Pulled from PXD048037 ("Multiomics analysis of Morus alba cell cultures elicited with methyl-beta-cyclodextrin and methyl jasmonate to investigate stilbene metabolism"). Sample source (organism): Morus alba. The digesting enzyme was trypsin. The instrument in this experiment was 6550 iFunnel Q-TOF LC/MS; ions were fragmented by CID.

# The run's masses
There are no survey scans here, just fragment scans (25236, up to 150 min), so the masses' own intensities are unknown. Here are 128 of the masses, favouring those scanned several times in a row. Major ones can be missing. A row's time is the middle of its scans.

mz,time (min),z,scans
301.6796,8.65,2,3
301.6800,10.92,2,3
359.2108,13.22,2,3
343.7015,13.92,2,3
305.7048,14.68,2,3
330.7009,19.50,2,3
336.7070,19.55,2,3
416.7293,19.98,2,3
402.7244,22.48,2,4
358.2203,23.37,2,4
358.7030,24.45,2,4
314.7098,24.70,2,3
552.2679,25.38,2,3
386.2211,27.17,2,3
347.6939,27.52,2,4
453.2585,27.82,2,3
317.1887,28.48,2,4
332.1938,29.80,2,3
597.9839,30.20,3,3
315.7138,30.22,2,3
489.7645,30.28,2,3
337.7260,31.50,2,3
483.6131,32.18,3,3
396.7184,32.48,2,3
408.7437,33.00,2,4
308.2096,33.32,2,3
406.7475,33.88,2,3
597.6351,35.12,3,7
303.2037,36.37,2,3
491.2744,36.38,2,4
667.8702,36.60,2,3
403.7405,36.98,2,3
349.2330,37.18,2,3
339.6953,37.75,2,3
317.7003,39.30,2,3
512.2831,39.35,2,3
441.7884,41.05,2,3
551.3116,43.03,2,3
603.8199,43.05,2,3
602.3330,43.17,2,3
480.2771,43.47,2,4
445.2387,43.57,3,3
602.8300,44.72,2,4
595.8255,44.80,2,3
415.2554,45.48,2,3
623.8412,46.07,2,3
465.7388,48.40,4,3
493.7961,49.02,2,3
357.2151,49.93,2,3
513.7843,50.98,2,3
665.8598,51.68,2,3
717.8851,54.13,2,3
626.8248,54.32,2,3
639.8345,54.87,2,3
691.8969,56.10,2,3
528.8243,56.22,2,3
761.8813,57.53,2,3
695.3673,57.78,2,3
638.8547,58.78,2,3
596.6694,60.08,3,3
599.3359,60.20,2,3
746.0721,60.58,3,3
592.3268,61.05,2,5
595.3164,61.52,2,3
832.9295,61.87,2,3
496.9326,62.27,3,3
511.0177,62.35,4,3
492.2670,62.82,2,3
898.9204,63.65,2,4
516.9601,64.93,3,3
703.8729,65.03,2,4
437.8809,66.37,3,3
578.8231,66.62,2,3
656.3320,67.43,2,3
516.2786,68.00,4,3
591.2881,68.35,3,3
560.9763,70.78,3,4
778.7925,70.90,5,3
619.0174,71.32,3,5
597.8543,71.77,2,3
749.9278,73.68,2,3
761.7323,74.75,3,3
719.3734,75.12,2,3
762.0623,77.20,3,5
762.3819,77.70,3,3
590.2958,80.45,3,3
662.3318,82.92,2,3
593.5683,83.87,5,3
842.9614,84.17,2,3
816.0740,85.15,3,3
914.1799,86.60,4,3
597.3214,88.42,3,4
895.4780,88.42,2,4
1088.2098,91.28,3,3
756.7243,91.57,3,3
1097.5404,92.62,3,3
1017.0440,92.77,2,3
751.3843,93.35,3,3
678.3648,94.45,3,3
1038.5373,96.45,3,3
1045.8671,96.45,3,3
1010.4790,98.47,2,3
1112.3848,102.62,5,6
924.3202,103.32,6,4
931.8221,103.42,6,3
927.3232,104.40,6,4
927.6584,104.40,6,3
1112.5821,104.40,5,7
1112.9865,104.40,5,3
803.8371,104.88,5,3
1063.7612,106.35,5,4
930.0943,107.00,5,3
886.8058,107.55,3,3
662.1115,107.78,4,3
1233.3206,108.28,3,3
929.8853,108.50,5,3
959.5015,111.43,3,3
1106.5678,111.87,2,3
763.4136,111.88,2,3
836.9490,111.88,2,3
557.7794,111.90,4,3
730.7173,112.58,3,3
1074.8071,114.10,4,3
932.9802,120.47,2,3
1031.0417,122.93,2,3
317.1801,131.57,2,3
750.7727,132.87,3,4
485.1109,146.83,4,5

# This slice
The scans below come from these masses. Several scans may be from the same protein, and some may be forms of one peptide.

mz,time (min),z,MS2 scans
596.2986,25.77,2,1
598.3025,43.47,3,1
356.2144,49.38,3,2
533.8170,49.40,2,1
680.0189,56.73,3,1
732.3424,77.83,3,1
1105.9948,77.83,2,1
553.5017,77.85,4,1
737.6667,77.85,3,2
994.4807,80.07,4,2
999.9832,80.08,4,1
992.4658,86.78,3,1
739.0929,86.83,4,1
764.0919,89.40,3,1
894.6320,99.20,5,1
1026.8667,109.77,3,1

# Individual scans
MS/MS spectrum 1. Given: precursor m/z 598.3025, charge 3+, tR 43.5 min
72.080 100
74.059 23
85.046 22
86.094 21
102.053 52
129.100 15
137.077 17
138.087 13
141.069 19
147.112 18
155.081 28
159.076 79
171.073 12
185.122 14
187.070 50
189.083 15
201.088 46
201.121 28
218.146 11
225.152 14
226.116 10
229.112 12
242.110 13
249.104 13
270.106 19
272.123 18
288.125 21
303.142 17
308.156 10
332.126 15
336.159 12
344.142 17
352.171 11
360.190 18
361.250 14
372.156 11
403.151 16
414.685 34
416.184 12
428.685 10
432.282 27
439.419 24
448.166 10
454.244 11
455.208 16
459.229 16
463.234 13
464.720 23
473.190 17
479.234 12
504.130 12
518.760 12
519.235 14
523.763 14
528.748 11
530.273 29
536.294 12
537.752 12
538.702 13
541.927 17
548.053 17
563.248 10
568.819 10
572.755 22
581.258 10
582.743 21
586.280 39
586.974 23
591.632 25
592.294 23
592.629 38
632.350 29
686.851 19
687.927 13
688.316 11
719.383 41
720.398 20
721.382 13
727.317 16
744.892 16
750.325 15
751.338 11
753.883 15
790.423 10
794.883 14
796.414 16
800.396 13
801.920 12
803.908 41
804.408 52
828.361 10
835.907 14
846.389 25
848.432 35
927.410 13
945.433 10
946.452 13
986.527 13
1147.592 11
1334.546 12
Proposed peptide: DATDDKVTVESAEATLK
Certainty: very strong, 99%
Runners-up: none close
From: Isocitrate dehydrogenase [NADP] (L484_007809, W9REQ0, Morus notabilis)
Peak labels: immonium V = 72.080 | y1²⁺ = 74.059 | immonium L/I = 86.094 | y1-H2O = 129.100 | y1 = 147.112 | a2 = 159.076 | b2 = 187.070 | b3-H2O = 270.106 | int AEA = 272.123 | y3 = 361.250 | b4 = 403.151 | b8-H2O²⁺ = 414.685 | y4 = 432.282 | b9-NH3²⁺ = 464.720 | b10-H2O²⁺ = 528.748 | b10²⁺ = 537.752 | b11-NH3²⁺ = 572.755 | b11²⁺ = 581.258 | parent-H2O³⁺ = 592.294 | parent-NH3³⁺ = 592.629 | y6 = 632.350 | y7 = 719.383 | b7-H2O = 727.317 | y15²⁺ = 803.908 | y15²⁺ isotope = 804.408 | b8-H2O = 828.361 | b8 = 846.389 | y8 = 848.432

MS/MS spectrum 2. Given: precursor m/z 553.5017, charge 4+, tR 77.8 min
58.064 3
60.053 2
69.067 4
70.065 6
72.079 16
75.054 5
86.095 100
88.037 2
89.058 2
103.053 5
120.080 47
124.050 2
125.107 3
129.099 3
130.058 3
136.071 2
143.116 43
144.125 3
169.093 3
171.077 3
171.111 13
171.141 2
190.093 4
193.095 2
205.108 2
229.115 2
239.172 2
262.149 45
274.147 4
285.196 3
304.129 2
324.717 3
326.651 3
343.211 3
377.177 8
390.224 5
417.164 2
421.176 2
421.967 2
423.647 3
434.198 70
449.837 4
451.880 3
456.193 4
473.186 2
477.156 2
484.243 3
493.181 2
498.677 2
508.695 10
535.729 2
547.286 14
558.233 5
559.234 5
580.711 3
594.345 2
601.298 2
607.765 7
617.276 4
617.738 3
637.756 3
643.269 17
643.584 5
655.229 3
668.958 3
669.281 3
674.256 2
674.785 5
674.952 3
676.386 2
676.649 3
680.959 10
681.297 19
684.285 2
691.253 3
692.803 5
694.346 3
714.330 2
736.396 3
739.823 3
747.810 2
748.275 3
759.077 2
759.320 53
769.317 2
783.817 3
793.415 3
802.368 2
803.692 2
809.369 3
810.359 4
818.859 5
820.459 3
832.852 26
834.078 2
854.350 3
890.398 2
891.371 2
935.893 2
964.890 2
Proposed peptide: GILGYTEEDVVSTDFIGDSR plus a potassium ion in place of a proton (+37.956 Da), site not determined
Certainty: strong, 90%
Runners-up: none close
From: a variant or close relative of Glyceraldehyde-3-phosphate dehydrogenase (L484_006727, W9RTC6, Morus notabilis)
Peak labels: immonium V = 72.079 | immonium L/I = 86.095 | immonium F = 120.080 | a2 = 143.116 | b2 = 171.111 | y2 = 262.149 | y5²⁺ = 274.147 | y3 = 377.177 | y4-NH3 = 417.164 | y4 = 434.198 | y5 = 547.286 | y12²⁺ = 674.785 | y6 = 694.346 | y7 = 809.369 | y15²⁺ = 854.350 | y16²⁺ = 935.893

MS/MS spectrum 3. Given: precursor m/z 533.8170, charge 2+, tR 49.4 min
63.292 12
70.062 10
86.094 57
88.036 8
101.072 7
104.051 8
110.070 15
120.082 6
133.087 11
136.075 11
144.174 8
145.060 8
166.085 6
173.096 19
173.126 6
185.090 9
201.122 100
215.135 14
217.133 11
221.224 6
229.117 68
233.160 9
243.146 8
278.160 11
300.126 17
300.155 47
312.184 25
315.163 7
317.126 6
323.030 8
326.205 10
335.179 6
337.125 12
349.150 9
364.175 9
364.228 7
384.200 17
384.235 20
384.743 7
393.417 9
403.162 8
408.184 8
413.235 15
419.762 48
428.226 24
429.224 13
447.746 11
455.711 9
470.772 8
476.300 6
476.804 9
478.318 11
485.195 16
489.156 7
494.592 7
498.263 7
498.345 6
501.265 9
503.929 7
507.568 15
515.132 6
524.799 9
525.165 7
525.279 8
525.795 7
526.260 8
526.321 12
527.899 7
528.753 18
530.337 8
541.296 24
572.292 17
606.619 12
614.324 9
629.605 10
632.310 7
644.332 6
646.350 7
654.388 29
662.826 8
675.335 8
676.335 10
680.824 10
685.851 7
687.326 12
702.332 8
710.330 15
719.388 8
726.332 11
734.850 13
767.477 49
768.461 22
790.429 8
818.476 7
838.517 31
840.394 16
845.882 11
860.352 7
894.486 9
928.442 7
Proposed peptide: DLAILIHGSK
Certainty: weak, 50%
Runners-up: DLALIIHGSK (weak, 50%)
Leucine and isoleucine cannot be told apart here.
From: Isocitrate dehydrogenase [NADP] (L484_007809, W9REQ0, Morus notabilis)
Peak labels for the first candidate: immonium L/I = 86.094 | immonium H = 110.070 | a2 = 201.122 | b2 = 229.117 | b3 = 300.155 | y7²⁺ = 384.235 | b4 = 413.235 | y8²⁺ = 419.762 | y4 = 428.226 | y9²⁺ = 476.300 | b5 = 526.321 | y6 = 654.388 | y7 = 767.477 | y8 = 838.517

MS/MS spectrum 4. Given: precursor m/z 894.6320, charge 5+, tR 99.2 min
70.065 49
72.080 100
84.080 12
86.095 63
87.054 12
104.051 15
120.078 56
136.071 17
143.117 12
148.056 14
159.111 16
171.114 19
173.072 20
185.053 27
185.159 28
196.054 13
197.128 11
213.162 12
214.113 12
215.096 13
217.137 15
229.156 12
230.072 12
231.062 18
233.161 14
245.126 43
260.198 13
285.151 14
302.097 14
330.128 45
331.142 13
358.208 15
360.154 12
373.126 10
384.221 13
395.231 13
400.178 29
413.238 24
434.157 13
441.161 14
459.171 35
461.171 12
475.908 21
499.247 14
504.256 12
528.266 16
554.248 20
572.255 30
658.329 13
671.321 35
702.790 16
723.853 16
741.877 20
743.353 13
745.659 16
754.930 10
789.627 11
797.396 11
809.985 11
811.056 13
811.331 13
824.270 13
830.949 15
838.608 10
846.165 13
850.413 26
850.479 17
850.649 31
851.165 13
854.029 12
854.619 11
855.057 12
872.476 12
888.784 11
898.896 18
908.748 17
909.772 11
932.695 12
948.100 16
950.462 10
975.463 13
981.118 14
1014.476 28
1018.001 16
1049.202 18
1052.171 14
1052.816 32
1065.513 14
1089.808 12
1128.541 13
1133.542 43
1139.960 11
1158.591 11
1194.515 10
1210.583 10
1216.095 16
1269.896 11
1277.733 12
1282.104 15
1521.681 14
Proposed peptide: DDVELVAVNDPFITTDYMTYMFKYDSVHGQWKHFDLK at M+1
Certainty: moderate, 80%
Runners-up: DDVELVAVN[Deamidated]DPFITTDYMTYMFKYDSVHGQWKHFDLK (very weak, 5%)
The extra dalton could be deamidation or an isotope peak.
From: a variant or close relative of Glyceraldehyde-3-phosphate dehydrogenase (L484_006727, W9RTC6, Morus notabilis)
Peak labels for the first candidate: immonium P = 70.065 | immonium V = 72.080 | immonium K-NH3 = 84.080 | immonium L/I = 86.095 | immonium N = 87.054 | immonium M = 104.051 | immonium F = 120.078 | b2 = 231.062 | y2 = 260.198 | b3 = 330.128 | int DPF = 360.154 | int VAVN = 384.221 | int AVND = 400.178 | int ELVA = 413.238 | b4-H2O = 441.161 | b4 = 459.171 | b5-H2O = 554.248 | b5 = 572.255 | b6 = 671.321 | y21³⁺ = 908.748 | y24³⁺ = 1014.476 | y16²⁺ = 1018.001 | y25³⁺ = 1052.171 | y27³⁺ = 1133.542 | y9 = 1158.591

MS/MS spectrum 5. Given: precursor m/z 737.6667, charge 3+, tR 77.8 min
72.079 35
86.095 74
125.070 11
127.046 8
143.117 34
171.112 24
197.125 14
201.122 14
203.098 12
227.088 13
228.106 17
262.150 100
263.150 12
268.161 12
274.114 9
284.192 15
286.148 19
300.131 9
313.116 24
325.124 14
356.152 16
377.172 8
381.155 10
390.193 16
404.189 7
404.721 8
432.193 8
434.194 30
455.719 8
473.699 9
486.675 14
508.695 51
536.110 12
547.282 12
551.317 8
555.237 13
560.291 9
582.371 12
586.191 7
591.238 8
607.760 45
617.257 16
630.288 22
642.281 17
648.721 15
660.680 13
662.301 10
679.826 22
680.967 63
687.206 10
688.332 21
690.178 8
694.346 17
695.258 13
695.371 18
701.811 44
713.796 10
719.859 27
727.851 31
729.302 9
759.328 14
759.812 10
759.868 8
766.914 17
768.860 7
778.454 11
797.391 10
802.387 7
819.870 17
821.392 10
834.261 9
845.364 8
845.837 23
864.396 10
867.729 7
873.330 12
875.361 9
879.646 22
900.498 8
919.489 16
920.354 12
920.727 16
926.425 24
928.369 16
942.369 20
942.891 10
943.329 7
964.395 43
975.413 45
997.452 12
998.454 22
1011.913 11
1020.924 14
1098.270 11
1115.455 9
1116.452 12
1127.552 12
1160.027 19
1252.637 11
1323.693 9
The same neutral mass as scan 2, in a different charge state and at about the same time. A modification may sit on another residue here, which would move the fragments between the two sites. Shared peaks include scan 2's b2, y2, y3, y4, y5 and y6.
Proposed peptide: GILGYTEEDVVSTDFIGDSR and a potassium ion in place of a proton (+37.956 Da), position not fixed by the fragments
Certainty: strong, 90%
Runners-up: none close
From: a variant or close relative of Glyceraldehyde-3-phosphate dehydrogenase (L484_006727, W9RTC6, Morus notabilis)
Peak labels: immonium V = 72.079 | immonium L/I = 86.095 | a2 = 143.117 | b2 = 171.112 | y2 = 262.150 | b3 = 284.192 | y3 = 377.172 | y4 = 434.194 | y8²⁺ = 455.719 | y5 = 547.282 | y6 = 694.346 | y15-H2O²⁺ = 845.364 | y15-NH3²⁺ = 845.837 | y17²⁺ = 964.395 | y9 = 997.452 | y18-H2O²⁺ = 1011.913 | y18²⁺ = 1020.924 | b10 = 1115.455 | b10 isotope = 1116.452

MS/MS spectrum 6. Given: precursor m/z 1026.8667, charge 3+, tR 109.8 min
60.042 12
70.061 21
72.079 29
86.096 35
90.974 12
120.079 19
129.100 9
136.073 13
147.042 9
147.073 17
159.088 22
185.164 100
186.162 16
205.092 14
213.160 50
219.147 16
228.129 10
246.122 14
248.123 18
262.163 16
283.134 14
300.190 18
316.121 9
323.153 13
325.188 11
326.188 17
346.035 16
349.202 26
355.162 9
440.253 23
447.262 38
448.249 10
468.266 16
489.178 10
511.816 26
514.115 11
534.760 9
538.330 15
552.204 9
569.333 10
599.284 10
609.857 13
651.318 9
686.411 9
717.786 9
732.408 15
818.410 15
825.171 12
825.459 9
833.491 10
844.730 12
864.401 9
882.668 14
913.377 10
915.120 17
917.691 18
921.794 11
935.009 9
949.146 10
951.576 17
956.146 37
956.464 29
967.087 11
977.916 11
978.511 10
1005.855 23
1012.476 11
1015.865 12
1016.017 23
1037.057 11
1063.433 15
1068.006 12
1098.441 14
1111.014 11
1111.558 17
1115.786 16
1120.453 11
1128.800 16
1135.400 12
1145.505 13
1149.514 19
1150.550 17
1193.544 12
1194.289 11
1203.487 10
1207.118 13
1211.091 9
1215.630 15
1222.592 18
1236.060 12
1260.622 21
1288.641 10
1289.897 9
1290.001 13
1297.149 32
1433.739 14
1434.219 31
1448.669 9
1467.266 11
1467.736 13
Proposed peptide: LVSWYDNEWGYSSRVVDLIVHIAKTQ
Certainty: strong, 90%
Runners-up: none close
From: a variant or close relative of Glyceraldehyde-3-phosphate dehydrogenase (L484_006727, W9RTC6, Morus notabilis)
Peak labels: immonium V = 72.079 | immonium L/I = 86.096 | immonium Y = 136.073 | a2 = 185.164 | b2 = 213.160 | y2 = 248.123 | b3 = 300.190 | y6²⁺ = 349.202 | y4 = 447.262 | b4-H2O = 468.266 | y9²⁺ = 511.816 | int SWYD = 552.204 | y10²⁺ = 569.333 | y11-H2O²⁺ = 609.857 | y15²⁺ = 833.491 | y17-NH3²⁺ = 935.009 | y24³⁺ = 956.146 | b9 = 1193.544 | y21-NH3²⁺ = 1207.118 | y21²⁺ = 1215.630 | y22-NH3²⁺ = 1288.641 | y22²⁺ = 1297.149 | y24²⁺ = 1433.739

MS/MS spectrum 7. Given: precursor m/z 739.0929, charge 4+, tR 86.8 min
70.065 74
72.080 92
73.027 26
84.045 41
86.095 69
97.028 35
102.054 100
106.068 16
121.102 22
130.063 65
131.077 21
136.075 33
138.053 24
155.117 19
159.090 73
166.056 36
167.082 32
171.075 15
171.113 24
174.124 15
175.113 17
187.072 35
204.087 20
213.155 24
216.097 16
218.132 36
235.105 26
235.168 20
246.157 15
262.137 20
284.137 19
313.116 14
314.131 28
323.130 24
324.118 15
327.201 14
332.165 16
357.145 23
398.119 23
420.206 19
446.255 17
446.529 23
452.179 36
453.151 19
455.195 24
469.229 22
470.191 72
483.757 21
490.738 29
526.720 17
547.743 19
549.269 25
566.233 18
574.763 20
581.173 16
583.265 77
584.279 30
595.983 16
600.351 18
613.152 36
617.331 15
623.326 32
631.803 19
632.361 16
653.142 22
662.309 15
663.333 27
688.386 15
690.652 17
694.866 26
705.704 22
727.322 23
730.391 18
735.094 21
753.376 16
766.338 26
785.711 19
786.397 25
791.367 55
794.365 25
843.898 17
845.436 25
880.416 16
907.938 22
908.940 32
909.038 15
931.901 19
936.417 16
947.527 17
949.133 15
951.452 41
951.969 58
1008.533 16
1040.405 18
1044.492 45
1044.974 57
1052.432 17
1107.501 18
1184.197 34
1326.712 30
Proposed peptide: NPEEIPWGESGADFVVESTGVFTDKDK
Certainty: strong, 90%
Runners-up: none close
From: a variant or close relative of Glyceraldehyde-3-phosphate dehydrogenase (L484_006727, W9RTC6, Morus notabilis)
Peak labels: immonium P = 70.065 | immonium V = 72.080 | immonium E-H2O = 84.045 | immonium L/I = 86.095 | immonium E = 102.054 | immonium W = 159.090 | int SGA = 216.097 | y2 = 262.137 | b3-H2O = 323.130 | b3-NH3 = 324.118 | b4-H2O = 452.179 | b4-NH3 = 453.151 | int PEEI = 469.229 | b4 = 470.191 | y10²⁺ = 549.269 | b5-NH3 = 566.233 | b5 = 583.265 | b6-H2O = 662.309 | y12²⁺ = 663.333 | y6 = 753.376 | y14²⁺ = 786.397 | y15²⁺ = 843.898 | y17²⁺ = 907.938 | y18²⁺ = 951.452 | y20²⁺ = 1044.492

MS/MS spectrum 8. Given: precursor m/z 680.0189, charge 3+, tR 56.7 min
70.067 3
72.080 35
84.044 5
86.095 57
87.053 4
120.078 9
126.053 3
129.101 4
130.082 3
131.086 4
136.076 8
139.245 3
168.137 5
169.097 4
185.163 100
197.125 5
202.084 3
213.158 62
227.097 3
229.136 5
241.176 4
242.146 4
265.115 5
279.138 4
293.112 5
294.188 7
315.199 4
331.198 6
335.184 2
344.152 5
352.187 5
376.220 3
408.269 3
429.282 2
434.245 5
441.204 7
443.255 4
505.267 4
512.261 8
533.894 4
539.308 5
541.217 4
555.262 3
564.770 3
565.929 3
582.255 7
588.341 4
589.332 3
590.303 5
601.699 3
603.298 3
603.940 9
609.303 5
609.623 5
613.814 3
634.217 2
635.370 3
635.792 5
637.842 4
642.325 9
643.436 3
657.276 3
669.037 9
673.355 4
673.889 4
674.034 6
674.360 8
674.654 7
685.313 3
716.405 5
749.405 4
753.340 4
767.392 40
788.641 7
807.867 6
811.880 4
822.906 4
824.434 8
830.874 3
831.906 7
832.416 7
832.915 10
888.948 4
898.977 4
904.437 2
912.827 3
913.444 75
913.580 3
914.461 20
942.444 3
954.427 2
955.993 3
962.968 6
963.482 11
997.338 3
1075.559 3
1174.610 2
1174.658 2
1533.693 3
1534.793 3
Proposed peptide: LVYEPEQGEKTEIEVFK
Certainty: strong, 90%
Runners-up: none close
From: Isocitrate dehydrogenase [NADP] (L484_007809, W9REQ0, Morus notabilis)
Peak labels: immonium P = 70.067 | immonium V = 72.080 | immonium E-H2O = 84.044 | immonium L/I = 86.095 | immonium F = 120.078 | y1-H2O = 129.101 | immonium Y = 136.076 | a2 = 185.163 | y3²⁺ = 197.125 | b2 = 213.158 | int YE-CO = 265.115 | int YE = 293.112 | b3 = 376.220 | b4 = 505.267 | int PEQGE = 541.217 | y10²⁺ = 590.303 | y5 = 635.370 | y13²⁺ = 767.392 | y14-H2O²⁺ = 822.906 | y14²⁺ = 831.906 | y15-H2O²⁺ = 904.437 | y15²⁺ = 913.444 | y16²⁺ = 962.968

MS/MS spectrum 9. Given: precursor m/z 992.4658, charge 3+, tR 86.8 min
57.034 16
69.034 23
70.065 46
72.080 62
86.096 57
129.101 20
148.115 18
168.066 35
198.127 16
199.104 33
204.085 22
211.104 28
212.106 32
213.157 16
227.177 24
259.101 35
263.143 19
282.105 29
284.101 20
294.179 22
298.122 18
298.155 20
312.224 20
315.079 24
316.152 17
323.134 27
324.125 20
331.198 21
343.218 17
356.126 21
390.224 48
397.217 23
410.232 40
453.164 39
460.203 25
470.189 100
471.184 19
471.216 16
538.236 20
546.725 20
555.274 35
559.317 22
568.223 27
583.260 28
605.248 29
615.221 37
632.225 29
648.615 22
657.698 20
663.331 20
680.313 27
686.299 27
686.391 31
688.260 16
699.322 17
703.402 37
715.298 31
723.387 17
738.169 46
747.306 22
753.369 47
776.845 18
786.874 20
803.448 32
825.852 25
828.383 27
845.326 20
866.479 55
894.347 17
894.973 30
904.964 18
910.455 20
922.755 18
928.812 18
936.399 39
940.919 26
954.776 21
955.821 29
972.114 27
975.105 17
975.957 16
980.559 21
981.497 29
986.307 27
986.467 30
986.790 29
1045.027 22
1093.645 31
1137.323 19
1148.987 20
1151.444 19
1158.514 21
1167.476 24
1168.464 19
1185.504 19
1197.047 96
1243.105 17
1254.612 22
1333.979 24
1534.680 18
Proposed peptide: NPEEIPWGESGADFVVESTGVFTDKDK plus a sodium ion in place of a proton (+21.982 Da), site not determined
Certainty: weak, 40%
Runners-up: none close
From: a variant or close relative of Glyceraldehyde-3-phosphate dehydrogenase (L484_006727, W9RTC6, Morus notabilis), if the peptide is right
Peak labels: immonium P = 70.065 | immonium V = 72.080 | immonium L/I = 86.096 | y1-H2O = 129.101 | b2 = 212.106 | int VES = 316.152 | b3-H2O = 323.134 | b3-NH3 = 324.125 | b4-NH3 = 453.164 | int TDKD = 460.203 | b4 = 470.189 | y12²⁺ = 663.331 | b6 = 680.313 | y6 = 753.369 | parent-H2O³⁺ = 986.467 | parent-NH3³⁺ = 986.790 | y22²⁺ = 1197.047

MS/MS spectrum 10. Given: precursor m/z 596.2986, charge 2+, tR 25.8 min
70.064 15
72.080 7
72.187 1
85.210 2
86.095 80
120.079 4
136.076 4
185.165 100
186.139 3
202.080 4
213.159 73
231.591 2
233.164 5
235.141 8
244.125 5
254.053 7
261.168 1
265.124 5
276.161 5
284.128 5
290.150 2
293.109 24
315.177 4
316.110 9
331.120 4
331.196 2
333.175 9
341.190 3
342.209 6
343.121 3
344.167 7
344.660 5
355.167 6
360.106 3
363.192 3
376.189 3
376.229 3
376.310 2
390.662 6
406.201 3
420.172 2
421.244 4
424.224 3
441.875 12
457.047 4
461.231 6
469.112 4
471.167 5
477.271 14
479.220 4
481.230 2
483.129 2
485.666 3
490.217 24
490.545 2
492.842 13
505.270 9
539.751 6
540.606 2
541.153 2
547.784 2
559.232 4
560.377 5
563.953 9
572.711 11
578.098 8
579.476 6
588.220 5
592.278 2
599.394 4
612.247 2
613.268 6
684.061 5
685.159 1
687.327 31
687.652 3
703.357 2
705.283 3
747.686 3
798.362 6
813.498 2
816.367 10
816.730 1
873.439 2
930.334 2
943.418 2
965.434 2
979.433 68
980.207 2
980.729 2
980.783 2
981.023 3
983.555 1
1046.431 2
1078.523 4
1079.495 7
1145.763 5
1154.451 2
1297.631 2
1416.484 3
Against scan 8, the neutral mass is about 846.45 Da lighter. Shared peaks include that scan's b2 and b4. Moved by the same mass, divided by the ion's charge: that scan's y13²⁺ to 344.167 (y6²⁺ here), y15²⁺ to 490.217 (y8²⁺ here), y16²⁺ to 539.751 (y9²⁺ here).
Proposed peptide: LVYEPEQGEK
Certainty: very strong, 99%
Runners-up: none close
From: Isocitrate dehydrogenase [NADP] (L484_007809, W9REQ0, Morus notabilis)
Peak labels: immonium P = 70.064 | immonium V = 72.080 | immonium L/I = 86.095 | immonium Y = 136.076 | a2 = 185.165 | b2 = 213.159 | int YE = 293.109 | y3 = 333.175 | y6²⁺ = 344.167 | y4 = 461.231 | a4 = 477.271 | y8²⁺ = 490.217 | b4 = 505.270 | y9²⁺ = 539.751 | y6 = 687.327 | y7-H2O = 798.362 | y7 = 816.367 | y8 = 979.433

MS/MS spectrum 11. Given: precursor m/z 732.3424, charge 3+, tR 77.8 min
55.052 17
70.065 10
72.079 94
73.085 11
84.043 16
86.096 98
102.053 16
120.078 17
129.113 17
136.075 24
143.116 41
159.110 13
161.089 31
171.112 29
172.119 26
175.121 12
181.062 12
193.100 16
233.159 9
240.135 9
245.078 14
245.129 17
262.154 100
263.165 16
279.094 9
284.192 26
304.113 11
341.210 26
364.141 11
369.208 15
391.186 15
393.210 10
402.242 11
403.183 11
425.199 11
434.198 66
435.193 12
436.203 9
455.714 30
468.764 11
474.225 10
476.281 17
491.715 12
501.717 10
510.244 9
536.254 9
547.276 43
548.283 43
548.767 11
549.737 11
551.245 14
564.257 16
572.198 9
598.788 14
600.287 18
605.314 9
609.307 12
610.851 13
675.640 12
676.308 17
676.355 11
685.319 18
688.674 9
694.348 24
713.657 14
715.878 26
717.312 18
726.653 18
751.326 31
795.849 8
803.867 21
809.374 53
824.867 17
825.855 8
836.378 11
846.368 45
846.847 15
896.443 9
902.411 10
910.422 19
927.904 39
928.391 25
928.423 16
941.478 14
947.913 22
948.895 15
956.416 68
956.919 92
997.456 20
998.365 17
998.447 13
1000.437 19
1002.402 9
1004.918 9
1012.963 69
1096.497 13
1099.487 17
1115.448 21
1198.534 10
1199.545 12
Against scan 2, this peptide measures about 15.97 Da lighter. The peaks in common include that scan's b2, y2, y4, y5, y6 and y7. Moved by the same mass, divided by the ion's charge: scan 2's y15²⁺ to 846.368, y16²⁺ to 927.904.
Proposed peptide: GILGYTEEDVVSTDFIGDSR, carrying a sodium ion in place of a proton (+21.982 Da) at an undetermined site
Certainty: strong, 90%
Runners-up: none close
From: a variant or close relative of Glyceraldehyde-3-phosphate dehydrogenase (L484_006727, W9RTC6, Morus notabilis)
Peak labels: immonium V = 72.079 | immonium E-H2O = 84.043 | immonium L/I = 86.096 | immonium R = 129.113 | immonium Y = 136.075 | a2 = 143.116 | b2 = 171.112 | y1 = 175.121 | y2-NH3 = 245.129 | y2 = 262.154 | b3 = 284.192 | int STD = 304.113 | int VSTD = 403.183 | y4 = 434.198 | y8²⁺ = 455.714 | y5 = 547.276 | y10²⁺ = 548.767 | y18³⁺ = 675.640 | y6 = 694.348 | parent-NH3³⁺ = 726.653 | y14²⁺ = 795.849 | y7 = 809.374 | y15²⁺ = 846.368 | y8 = 910.422 | y16²⁺ = 927.904 | y17-NH3²⁺ = 947.913 | y17²⁺ = 956.416 | y17²⁺ isotope = 956.919 | y9 = 997.456 | b9 = 1000.437 | y18²⁺ = 1012.963 | b10 = 1099.487

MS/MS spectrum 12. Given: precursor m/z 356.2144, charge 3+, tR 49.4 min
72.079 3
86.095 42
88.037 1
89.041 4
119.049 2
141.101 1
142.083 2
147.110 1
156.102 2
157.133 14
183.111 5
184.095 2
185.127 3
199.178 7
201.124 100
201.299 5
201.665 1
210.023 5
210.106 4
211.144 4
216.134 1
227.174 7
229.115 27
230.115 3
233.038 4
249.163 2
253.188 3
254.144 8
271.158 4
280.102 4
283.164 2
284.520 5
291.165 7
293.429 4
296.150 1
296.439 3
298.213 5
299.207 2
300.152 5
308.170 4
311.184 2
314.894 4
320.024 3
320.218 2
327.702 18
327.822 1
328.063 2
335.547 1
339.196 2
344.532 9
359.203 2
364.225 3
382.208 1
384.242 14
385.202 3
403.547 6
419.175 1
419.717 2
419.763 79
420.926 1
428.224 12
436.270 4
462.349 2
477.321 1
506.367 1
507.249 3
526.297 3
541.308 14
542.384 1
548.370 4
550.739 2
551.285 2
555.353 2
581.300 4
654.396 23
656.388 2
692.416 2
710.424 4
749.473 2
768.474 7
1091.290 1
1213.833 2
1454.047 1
Proposed peptide: DLAILIHGSK
Certainty: weak, 50%
Runners-up: DLALIIHGSK (weak, 50%)
Leucine and isoleucine cannot be told apart here.
From: Isocitrate dehydrogenase [NADP] (L484_007809, W9REQ0, Morus notabilis)
Peak labels for the first candidate: immonium L/I = 86.095 | y1 = 147.110 | int LA-CO = 157.133 | int LA = 185.127 | int IL-CO = 199.178 | a2 = 201.124 | y2-H2O = 216.134 | int IL = 227.174 | b2 = 229.115 | y5²⁺ = 271.158 | y3 = 291.165 | int LAI = 298.213 | b3 = 300.152 | int IHG = 308.170 | y6²⁺ = 327.702 | y7²⁺ = 384.242 | y8²⁺ = 419.763 | y4 = 428.224 | int ILIH = 477.321 | y5 = 541.308 | y6 = 654.396 | y7-H2O = 749.473

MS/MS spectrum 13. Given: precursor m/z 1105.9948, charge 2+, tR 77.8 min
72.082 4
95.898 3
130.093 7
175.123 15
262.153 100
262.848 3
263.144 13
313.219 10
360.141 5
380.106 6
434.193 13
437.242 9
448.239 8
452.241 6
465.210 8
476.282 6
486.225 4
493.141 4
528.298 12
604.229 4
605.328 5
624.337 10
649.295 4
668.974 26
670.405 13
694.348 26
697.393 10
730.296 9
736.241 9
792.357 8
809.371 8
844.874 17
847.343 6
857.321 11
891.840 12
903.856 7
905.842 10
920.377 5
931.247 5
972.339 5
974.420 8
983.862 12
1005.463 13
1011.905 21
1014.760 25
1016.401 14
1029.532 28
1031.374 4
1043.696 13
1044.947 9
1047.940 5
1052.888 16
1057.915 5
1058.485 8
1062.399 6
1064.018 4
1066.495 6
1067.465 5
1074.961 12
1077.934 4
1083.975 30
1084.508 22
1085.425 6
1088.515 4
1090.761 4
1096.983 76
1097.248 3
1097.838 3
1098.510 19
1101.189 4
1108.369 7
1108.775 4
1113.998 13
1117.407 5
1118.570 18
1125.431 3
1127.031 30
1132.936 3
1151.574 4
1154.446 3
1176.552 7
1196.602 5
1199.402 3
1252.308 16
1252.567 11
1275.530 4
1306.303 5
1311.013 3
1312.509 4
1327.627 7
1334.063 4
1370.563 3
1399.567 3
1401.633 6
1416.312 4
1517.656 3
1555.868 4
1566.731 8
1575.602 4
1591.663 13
Proposed peptide: GILGYTEEDVVSTDFIGDSR, carrying a calcium ion in place of two protons (+37.947 Da) at an undetermined site
Certainty: very weak, 30%
Runners-up: none close
From: a variant or close relative of Glyceraldehyde-3-phosphate dehydrogenase (L484_006727, W9RTC6, Morus notabilis), if the peptide is right
Peak labels: immonium V = 72.082 | y2 = 262.153 | y4 = 434.193 | b6 = 605.328 | y6 = 694.348 | y7-NH3 = 792.357 | y7 = 809.371 | b9 = 1016.401 | parent-H2O²⁺ = 1096.983 | b14 = 1517.656

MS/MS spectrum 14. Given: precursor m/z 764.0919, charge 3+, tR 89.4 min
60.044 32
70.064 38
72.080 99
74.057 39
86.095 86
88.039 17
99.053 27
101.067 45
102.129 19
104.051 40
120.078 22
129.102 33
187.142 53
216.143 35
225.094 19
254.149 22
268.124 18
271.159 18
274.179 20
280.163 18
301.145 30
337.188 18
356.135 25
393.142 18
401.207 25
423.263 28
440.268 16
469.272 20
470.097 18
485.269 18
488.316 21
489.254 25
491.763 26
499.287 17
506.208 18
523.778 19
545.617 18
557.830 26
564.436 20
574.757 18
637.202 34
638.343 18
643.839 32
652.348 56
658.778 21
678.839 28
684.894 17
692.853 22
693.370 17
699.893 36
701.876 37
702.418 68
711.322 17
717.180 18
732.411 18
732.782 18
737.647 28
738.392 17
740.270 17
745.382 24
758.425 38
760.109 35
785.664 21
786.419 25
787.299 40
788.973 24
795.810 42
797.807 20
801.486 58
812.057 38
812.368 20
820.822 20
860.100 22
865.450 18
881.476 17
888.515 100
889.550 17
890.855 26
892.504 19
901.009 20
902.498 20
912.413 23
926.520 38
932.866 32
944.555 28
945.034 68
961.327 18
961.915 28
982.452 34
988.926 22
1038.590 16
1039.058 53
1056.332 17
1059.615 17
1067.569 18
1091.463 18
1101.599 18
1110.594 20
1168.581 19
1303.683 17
Proposed peptide: LTGMSFRVPTVNVSVVDLTVR
Certainty: strong, 90%
Runners-up: none close
From: a variant or close relative of Glyceraldehyde-3-phosphate dehydrogenase (L484_006727, W9RTC6, Morus notabilis)
Peak labels: immonium S = 60.044 | immonium P = 70.064 | immonium V = 72.080 | immonium L/I = 86.095 | immonium D = 88.039 | immonium M = 104.051 | immonium F = 120.078 | a2 = 187.142 | b3-H2O = 254.149 | y4 = 488.316 | b12-NH3²⁺ = 643.839 | b12²⁺ = 652.348 | b13-NH3²⁺ = 693.370 | y13²⁺ = 699.893 | b13²⁺ = 701.876 | y6 = 702.418 | b14²⁺ = 745.382 | parent-NH3³⁺ = 758.425 | b15-NH3²⁺ = 786.419 | y7 = 801.486 | y8 = 888.515 | y16-NH3²⁺ = 892.504 | y16²⁺ = 901.009 | b12 = 1303.683

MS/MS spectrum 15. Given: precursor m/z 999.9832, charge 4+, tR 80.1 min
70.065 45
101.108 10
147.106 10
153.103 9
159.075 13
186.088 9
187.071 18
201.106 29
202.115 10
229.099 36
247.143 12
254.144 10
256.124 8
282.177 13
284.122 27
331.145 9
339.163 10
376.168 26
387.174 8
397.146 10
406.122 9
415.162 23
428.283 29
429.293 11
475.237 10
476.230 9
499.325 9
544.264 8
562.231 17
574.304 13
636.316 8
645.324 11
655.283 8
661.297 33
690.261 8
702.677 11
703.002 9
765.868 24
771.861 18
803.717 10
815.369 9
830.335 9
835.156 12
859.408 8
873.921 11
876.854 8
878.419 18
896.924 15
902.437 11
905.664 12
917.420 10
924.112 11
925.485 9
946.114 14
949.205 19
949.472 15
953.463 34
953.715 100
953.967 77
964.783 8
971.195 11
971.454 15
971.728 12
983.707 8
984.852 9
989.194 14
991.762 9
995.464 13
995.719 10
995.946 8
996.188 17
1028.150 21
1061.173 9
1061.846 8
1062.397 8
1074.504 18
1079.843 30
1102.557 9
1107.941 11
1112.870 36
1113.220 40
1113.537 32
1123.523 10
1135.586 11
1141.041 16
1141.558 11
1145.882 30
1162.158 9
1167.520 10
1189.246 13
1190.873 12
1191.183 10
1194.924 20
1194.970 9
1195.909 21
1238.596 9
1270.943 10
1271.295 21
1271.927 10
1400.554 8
Proposed peptide: unassigned

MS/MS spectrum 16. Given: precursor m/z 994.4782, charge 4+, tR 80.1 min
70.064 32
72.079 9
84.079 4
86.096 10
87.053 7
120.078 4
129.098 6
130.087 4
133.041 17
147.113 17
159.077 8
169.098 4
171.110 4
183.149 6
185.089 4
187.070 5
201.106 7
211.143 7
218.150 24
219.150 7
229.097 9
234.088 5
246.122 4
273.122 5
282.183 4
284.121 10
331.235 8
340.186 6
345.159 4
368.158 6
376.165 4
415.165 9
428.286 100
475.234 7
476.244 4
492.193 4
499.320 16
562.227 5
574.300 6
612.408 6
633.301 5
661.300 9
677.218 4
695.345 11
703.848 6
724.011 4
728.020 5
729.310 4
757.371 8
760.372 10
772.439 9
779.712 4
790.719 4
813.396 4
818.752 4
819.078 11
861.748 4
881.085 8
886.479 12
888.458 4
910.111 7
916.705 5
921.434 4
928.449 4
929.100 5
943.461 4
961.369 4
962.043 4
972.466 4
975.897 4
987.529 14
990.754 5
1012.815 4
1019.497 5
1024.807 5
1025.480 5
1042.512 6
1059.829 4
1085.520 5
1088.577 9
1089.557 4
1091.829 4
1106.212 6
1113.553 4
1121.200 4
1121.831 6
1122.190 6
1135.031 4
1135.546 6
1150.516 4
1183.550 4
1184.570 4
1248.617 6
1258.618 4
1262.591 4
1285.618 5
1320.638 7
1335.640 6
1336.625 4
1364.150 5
Proposed peptide: DAPMFVVGVNEHEYKPELNVVSNASC[Carbamidomethyl]TTNC[Carbamidomethyl]LAPLAK
Certainty: very strong, 99%
Runners-up: none close
From: a variant or close relative of Glyceraldehyde-3-phosphate dehydrogenase (L484_006727, W9RTC6, Morus notabilis)
Peak labels: immonium P = 70.064 | immonium V = 72.079 | immonium L/I = 86.096 | immonium F = 120.078 | y1-NH3 = 130.087 | immonium C(cam) = 133.041 | y1 = 147.113 | a2 = 159.077 | int AP = 169.098 | int PL-CO = 183.149 | b2 = 187.070 | int PL = 211.143 | y2 = 218.150 | int LAP = 282.183 | b3 = 284.121 | y3 = 331.235 | int PEL = 340.186 | int C[Carbamidomethyl]LA = 345.159 | b4 = 415.165 | y4 = 428.286 | int PMFV = 475.234 | y5 = 499.320 | b5 = 562.227 | y6 = 612.408 | b6 = 661.300 | y13²⁺ = 703.848 | b19³⁺ = 724.011 | b7 = 760.372 | y7 = 772.439 | b22³⁺ = 819.078 | y8 = 886.479 | y9 = 987.529 | b18-H2O²⁺ = 1019.497 | b19²⁺ = 1085.520 | y10 = 1088.577 | b30³⁺ = 1121.831 | b20²⁺ = 1135.031 | b21²⁺ = 1184.570 | y11 = 1248.617 | b24²⁺ = 1320.638 | y12 = 1335.640 | b25²⁺ = 1364.150

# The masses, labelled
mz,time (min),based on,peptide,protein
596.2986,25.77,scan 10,LVYEPEQGEK,Isocitrate dehydrogenase [NADP] (W9REQ0)
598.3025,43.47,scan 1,DATDDKVTVESAEATLK,Isocitrate dehydrogenase [NADP] (W9REQ0)
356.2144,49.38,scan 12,DLAILIHGSK (I or L uncertain),Isocitrate dehydrogenase [NADP] (W9REQ0)
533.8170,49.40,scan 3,DLAILIHGSK (I or L uncertain),Isocitrate dehydrogenase [NADP] (W9REQ0)
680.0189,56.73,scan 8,LVYEPEQGEKTEIEVFK,Isocitrate dehydrogenase [NADP] (W9REQ0)
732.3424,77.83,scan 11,"GILGYTEEDVVSTDFIGDSR, carrying a sodium ion in place of a proton (+21.982 Da) at an undetermined site",a variant or close relative of Glyceraldehyde-3-phosphate dehydrogenase (W9RTC6)
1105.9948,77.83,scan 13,GILGYTEEDVVSTDFIGDSR + a calcium ion in place of two protons (+37.947 Da) (site open) (only a guess),"a variant or close relative of Glyceraldehyde-3-phosphate dehydrogenase (W9RTC6), if the peptide is right"
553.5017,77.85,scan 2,"GILGYTEEDVVSTDFIGDSR plus a potassium ion in place of a proton (+37.956 Da), site not determined",a variant or close relative of Glyceraldehyde-3-phosphate dehydrogenase (W9RTC6)
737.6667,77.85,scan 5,GILGYTEEDVVSTDFIGDSR + a potassium ion in place of a proton (+37.956 Da) (site open),a variant or close relative of Glyceraldehyde-3-phosphate dehydrogenase (W9RTC6)
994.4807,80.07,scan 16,DAPMFVVGVNEHEYKPELNVVSNASC[Carbamidomethyl]TTNC[Carbamidomethyl]LAPLAK,a variant or close relative of Glyceraldehyde-3-phosphate dehydrogenase (W9RTC6)
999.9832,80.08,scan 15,unknown,-
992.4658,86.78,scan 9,"NPEEIPWGESGADFVVESTGVFTDKDK and a sodium ion in place of a proton (+21.982 Da), position not fixed by the fragments (only a guess)","a variant or close relative of Glyceraldehyde-3-phosphate dehydrogenase (W9RTC6), if the peptide is right"
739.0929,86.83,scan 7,NPEEIPWGESGADFVVESTGVFTDKDK,a variant or close relative of Glyceraldehyde-3-phosphate dehydrogenase (W9RTC6)
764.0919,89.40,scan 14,LTGMSFRVPTVNVSVVDLTVR,a variant or close relative of Glyceraldehyde-3-phosphate dehydrogenase (W9RTC6)
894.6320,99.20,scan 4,DDVELVAVNDPFITTDYMTYMFKYDSVHGQWKHFDLK at M+1 (uncertain),a variant or close relative of Glyceraldehyde-3-phosphate dehydrogenase (W9RTC6)
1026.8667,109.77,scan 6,LVSWYDNEWGYSSRVVDLIVHIAKTQ,a variant or close relative of Glyceraldehyde-3-phosphate dehydrogenase (W9RTC6)

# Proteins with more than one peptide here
- Scans 1, 3, 8, 10 and 12: 4 peptides of Isocitrate dehydrogenase [NADP] (L484_007809, W9REQ0, Morus notabilis). These scans cover residues 52-68, 156-172 and 376-385 of its 411 residues.
- Scans 2, 4, 5, 6, 7, 11, 14 and 16: 6 peptides of Glyceraldehyde-3-phosphate dehydrogenase (L484_006727, W9RTC6, Morus notabilis) or of its close relatives. Scans 9 and 13 may belong here too.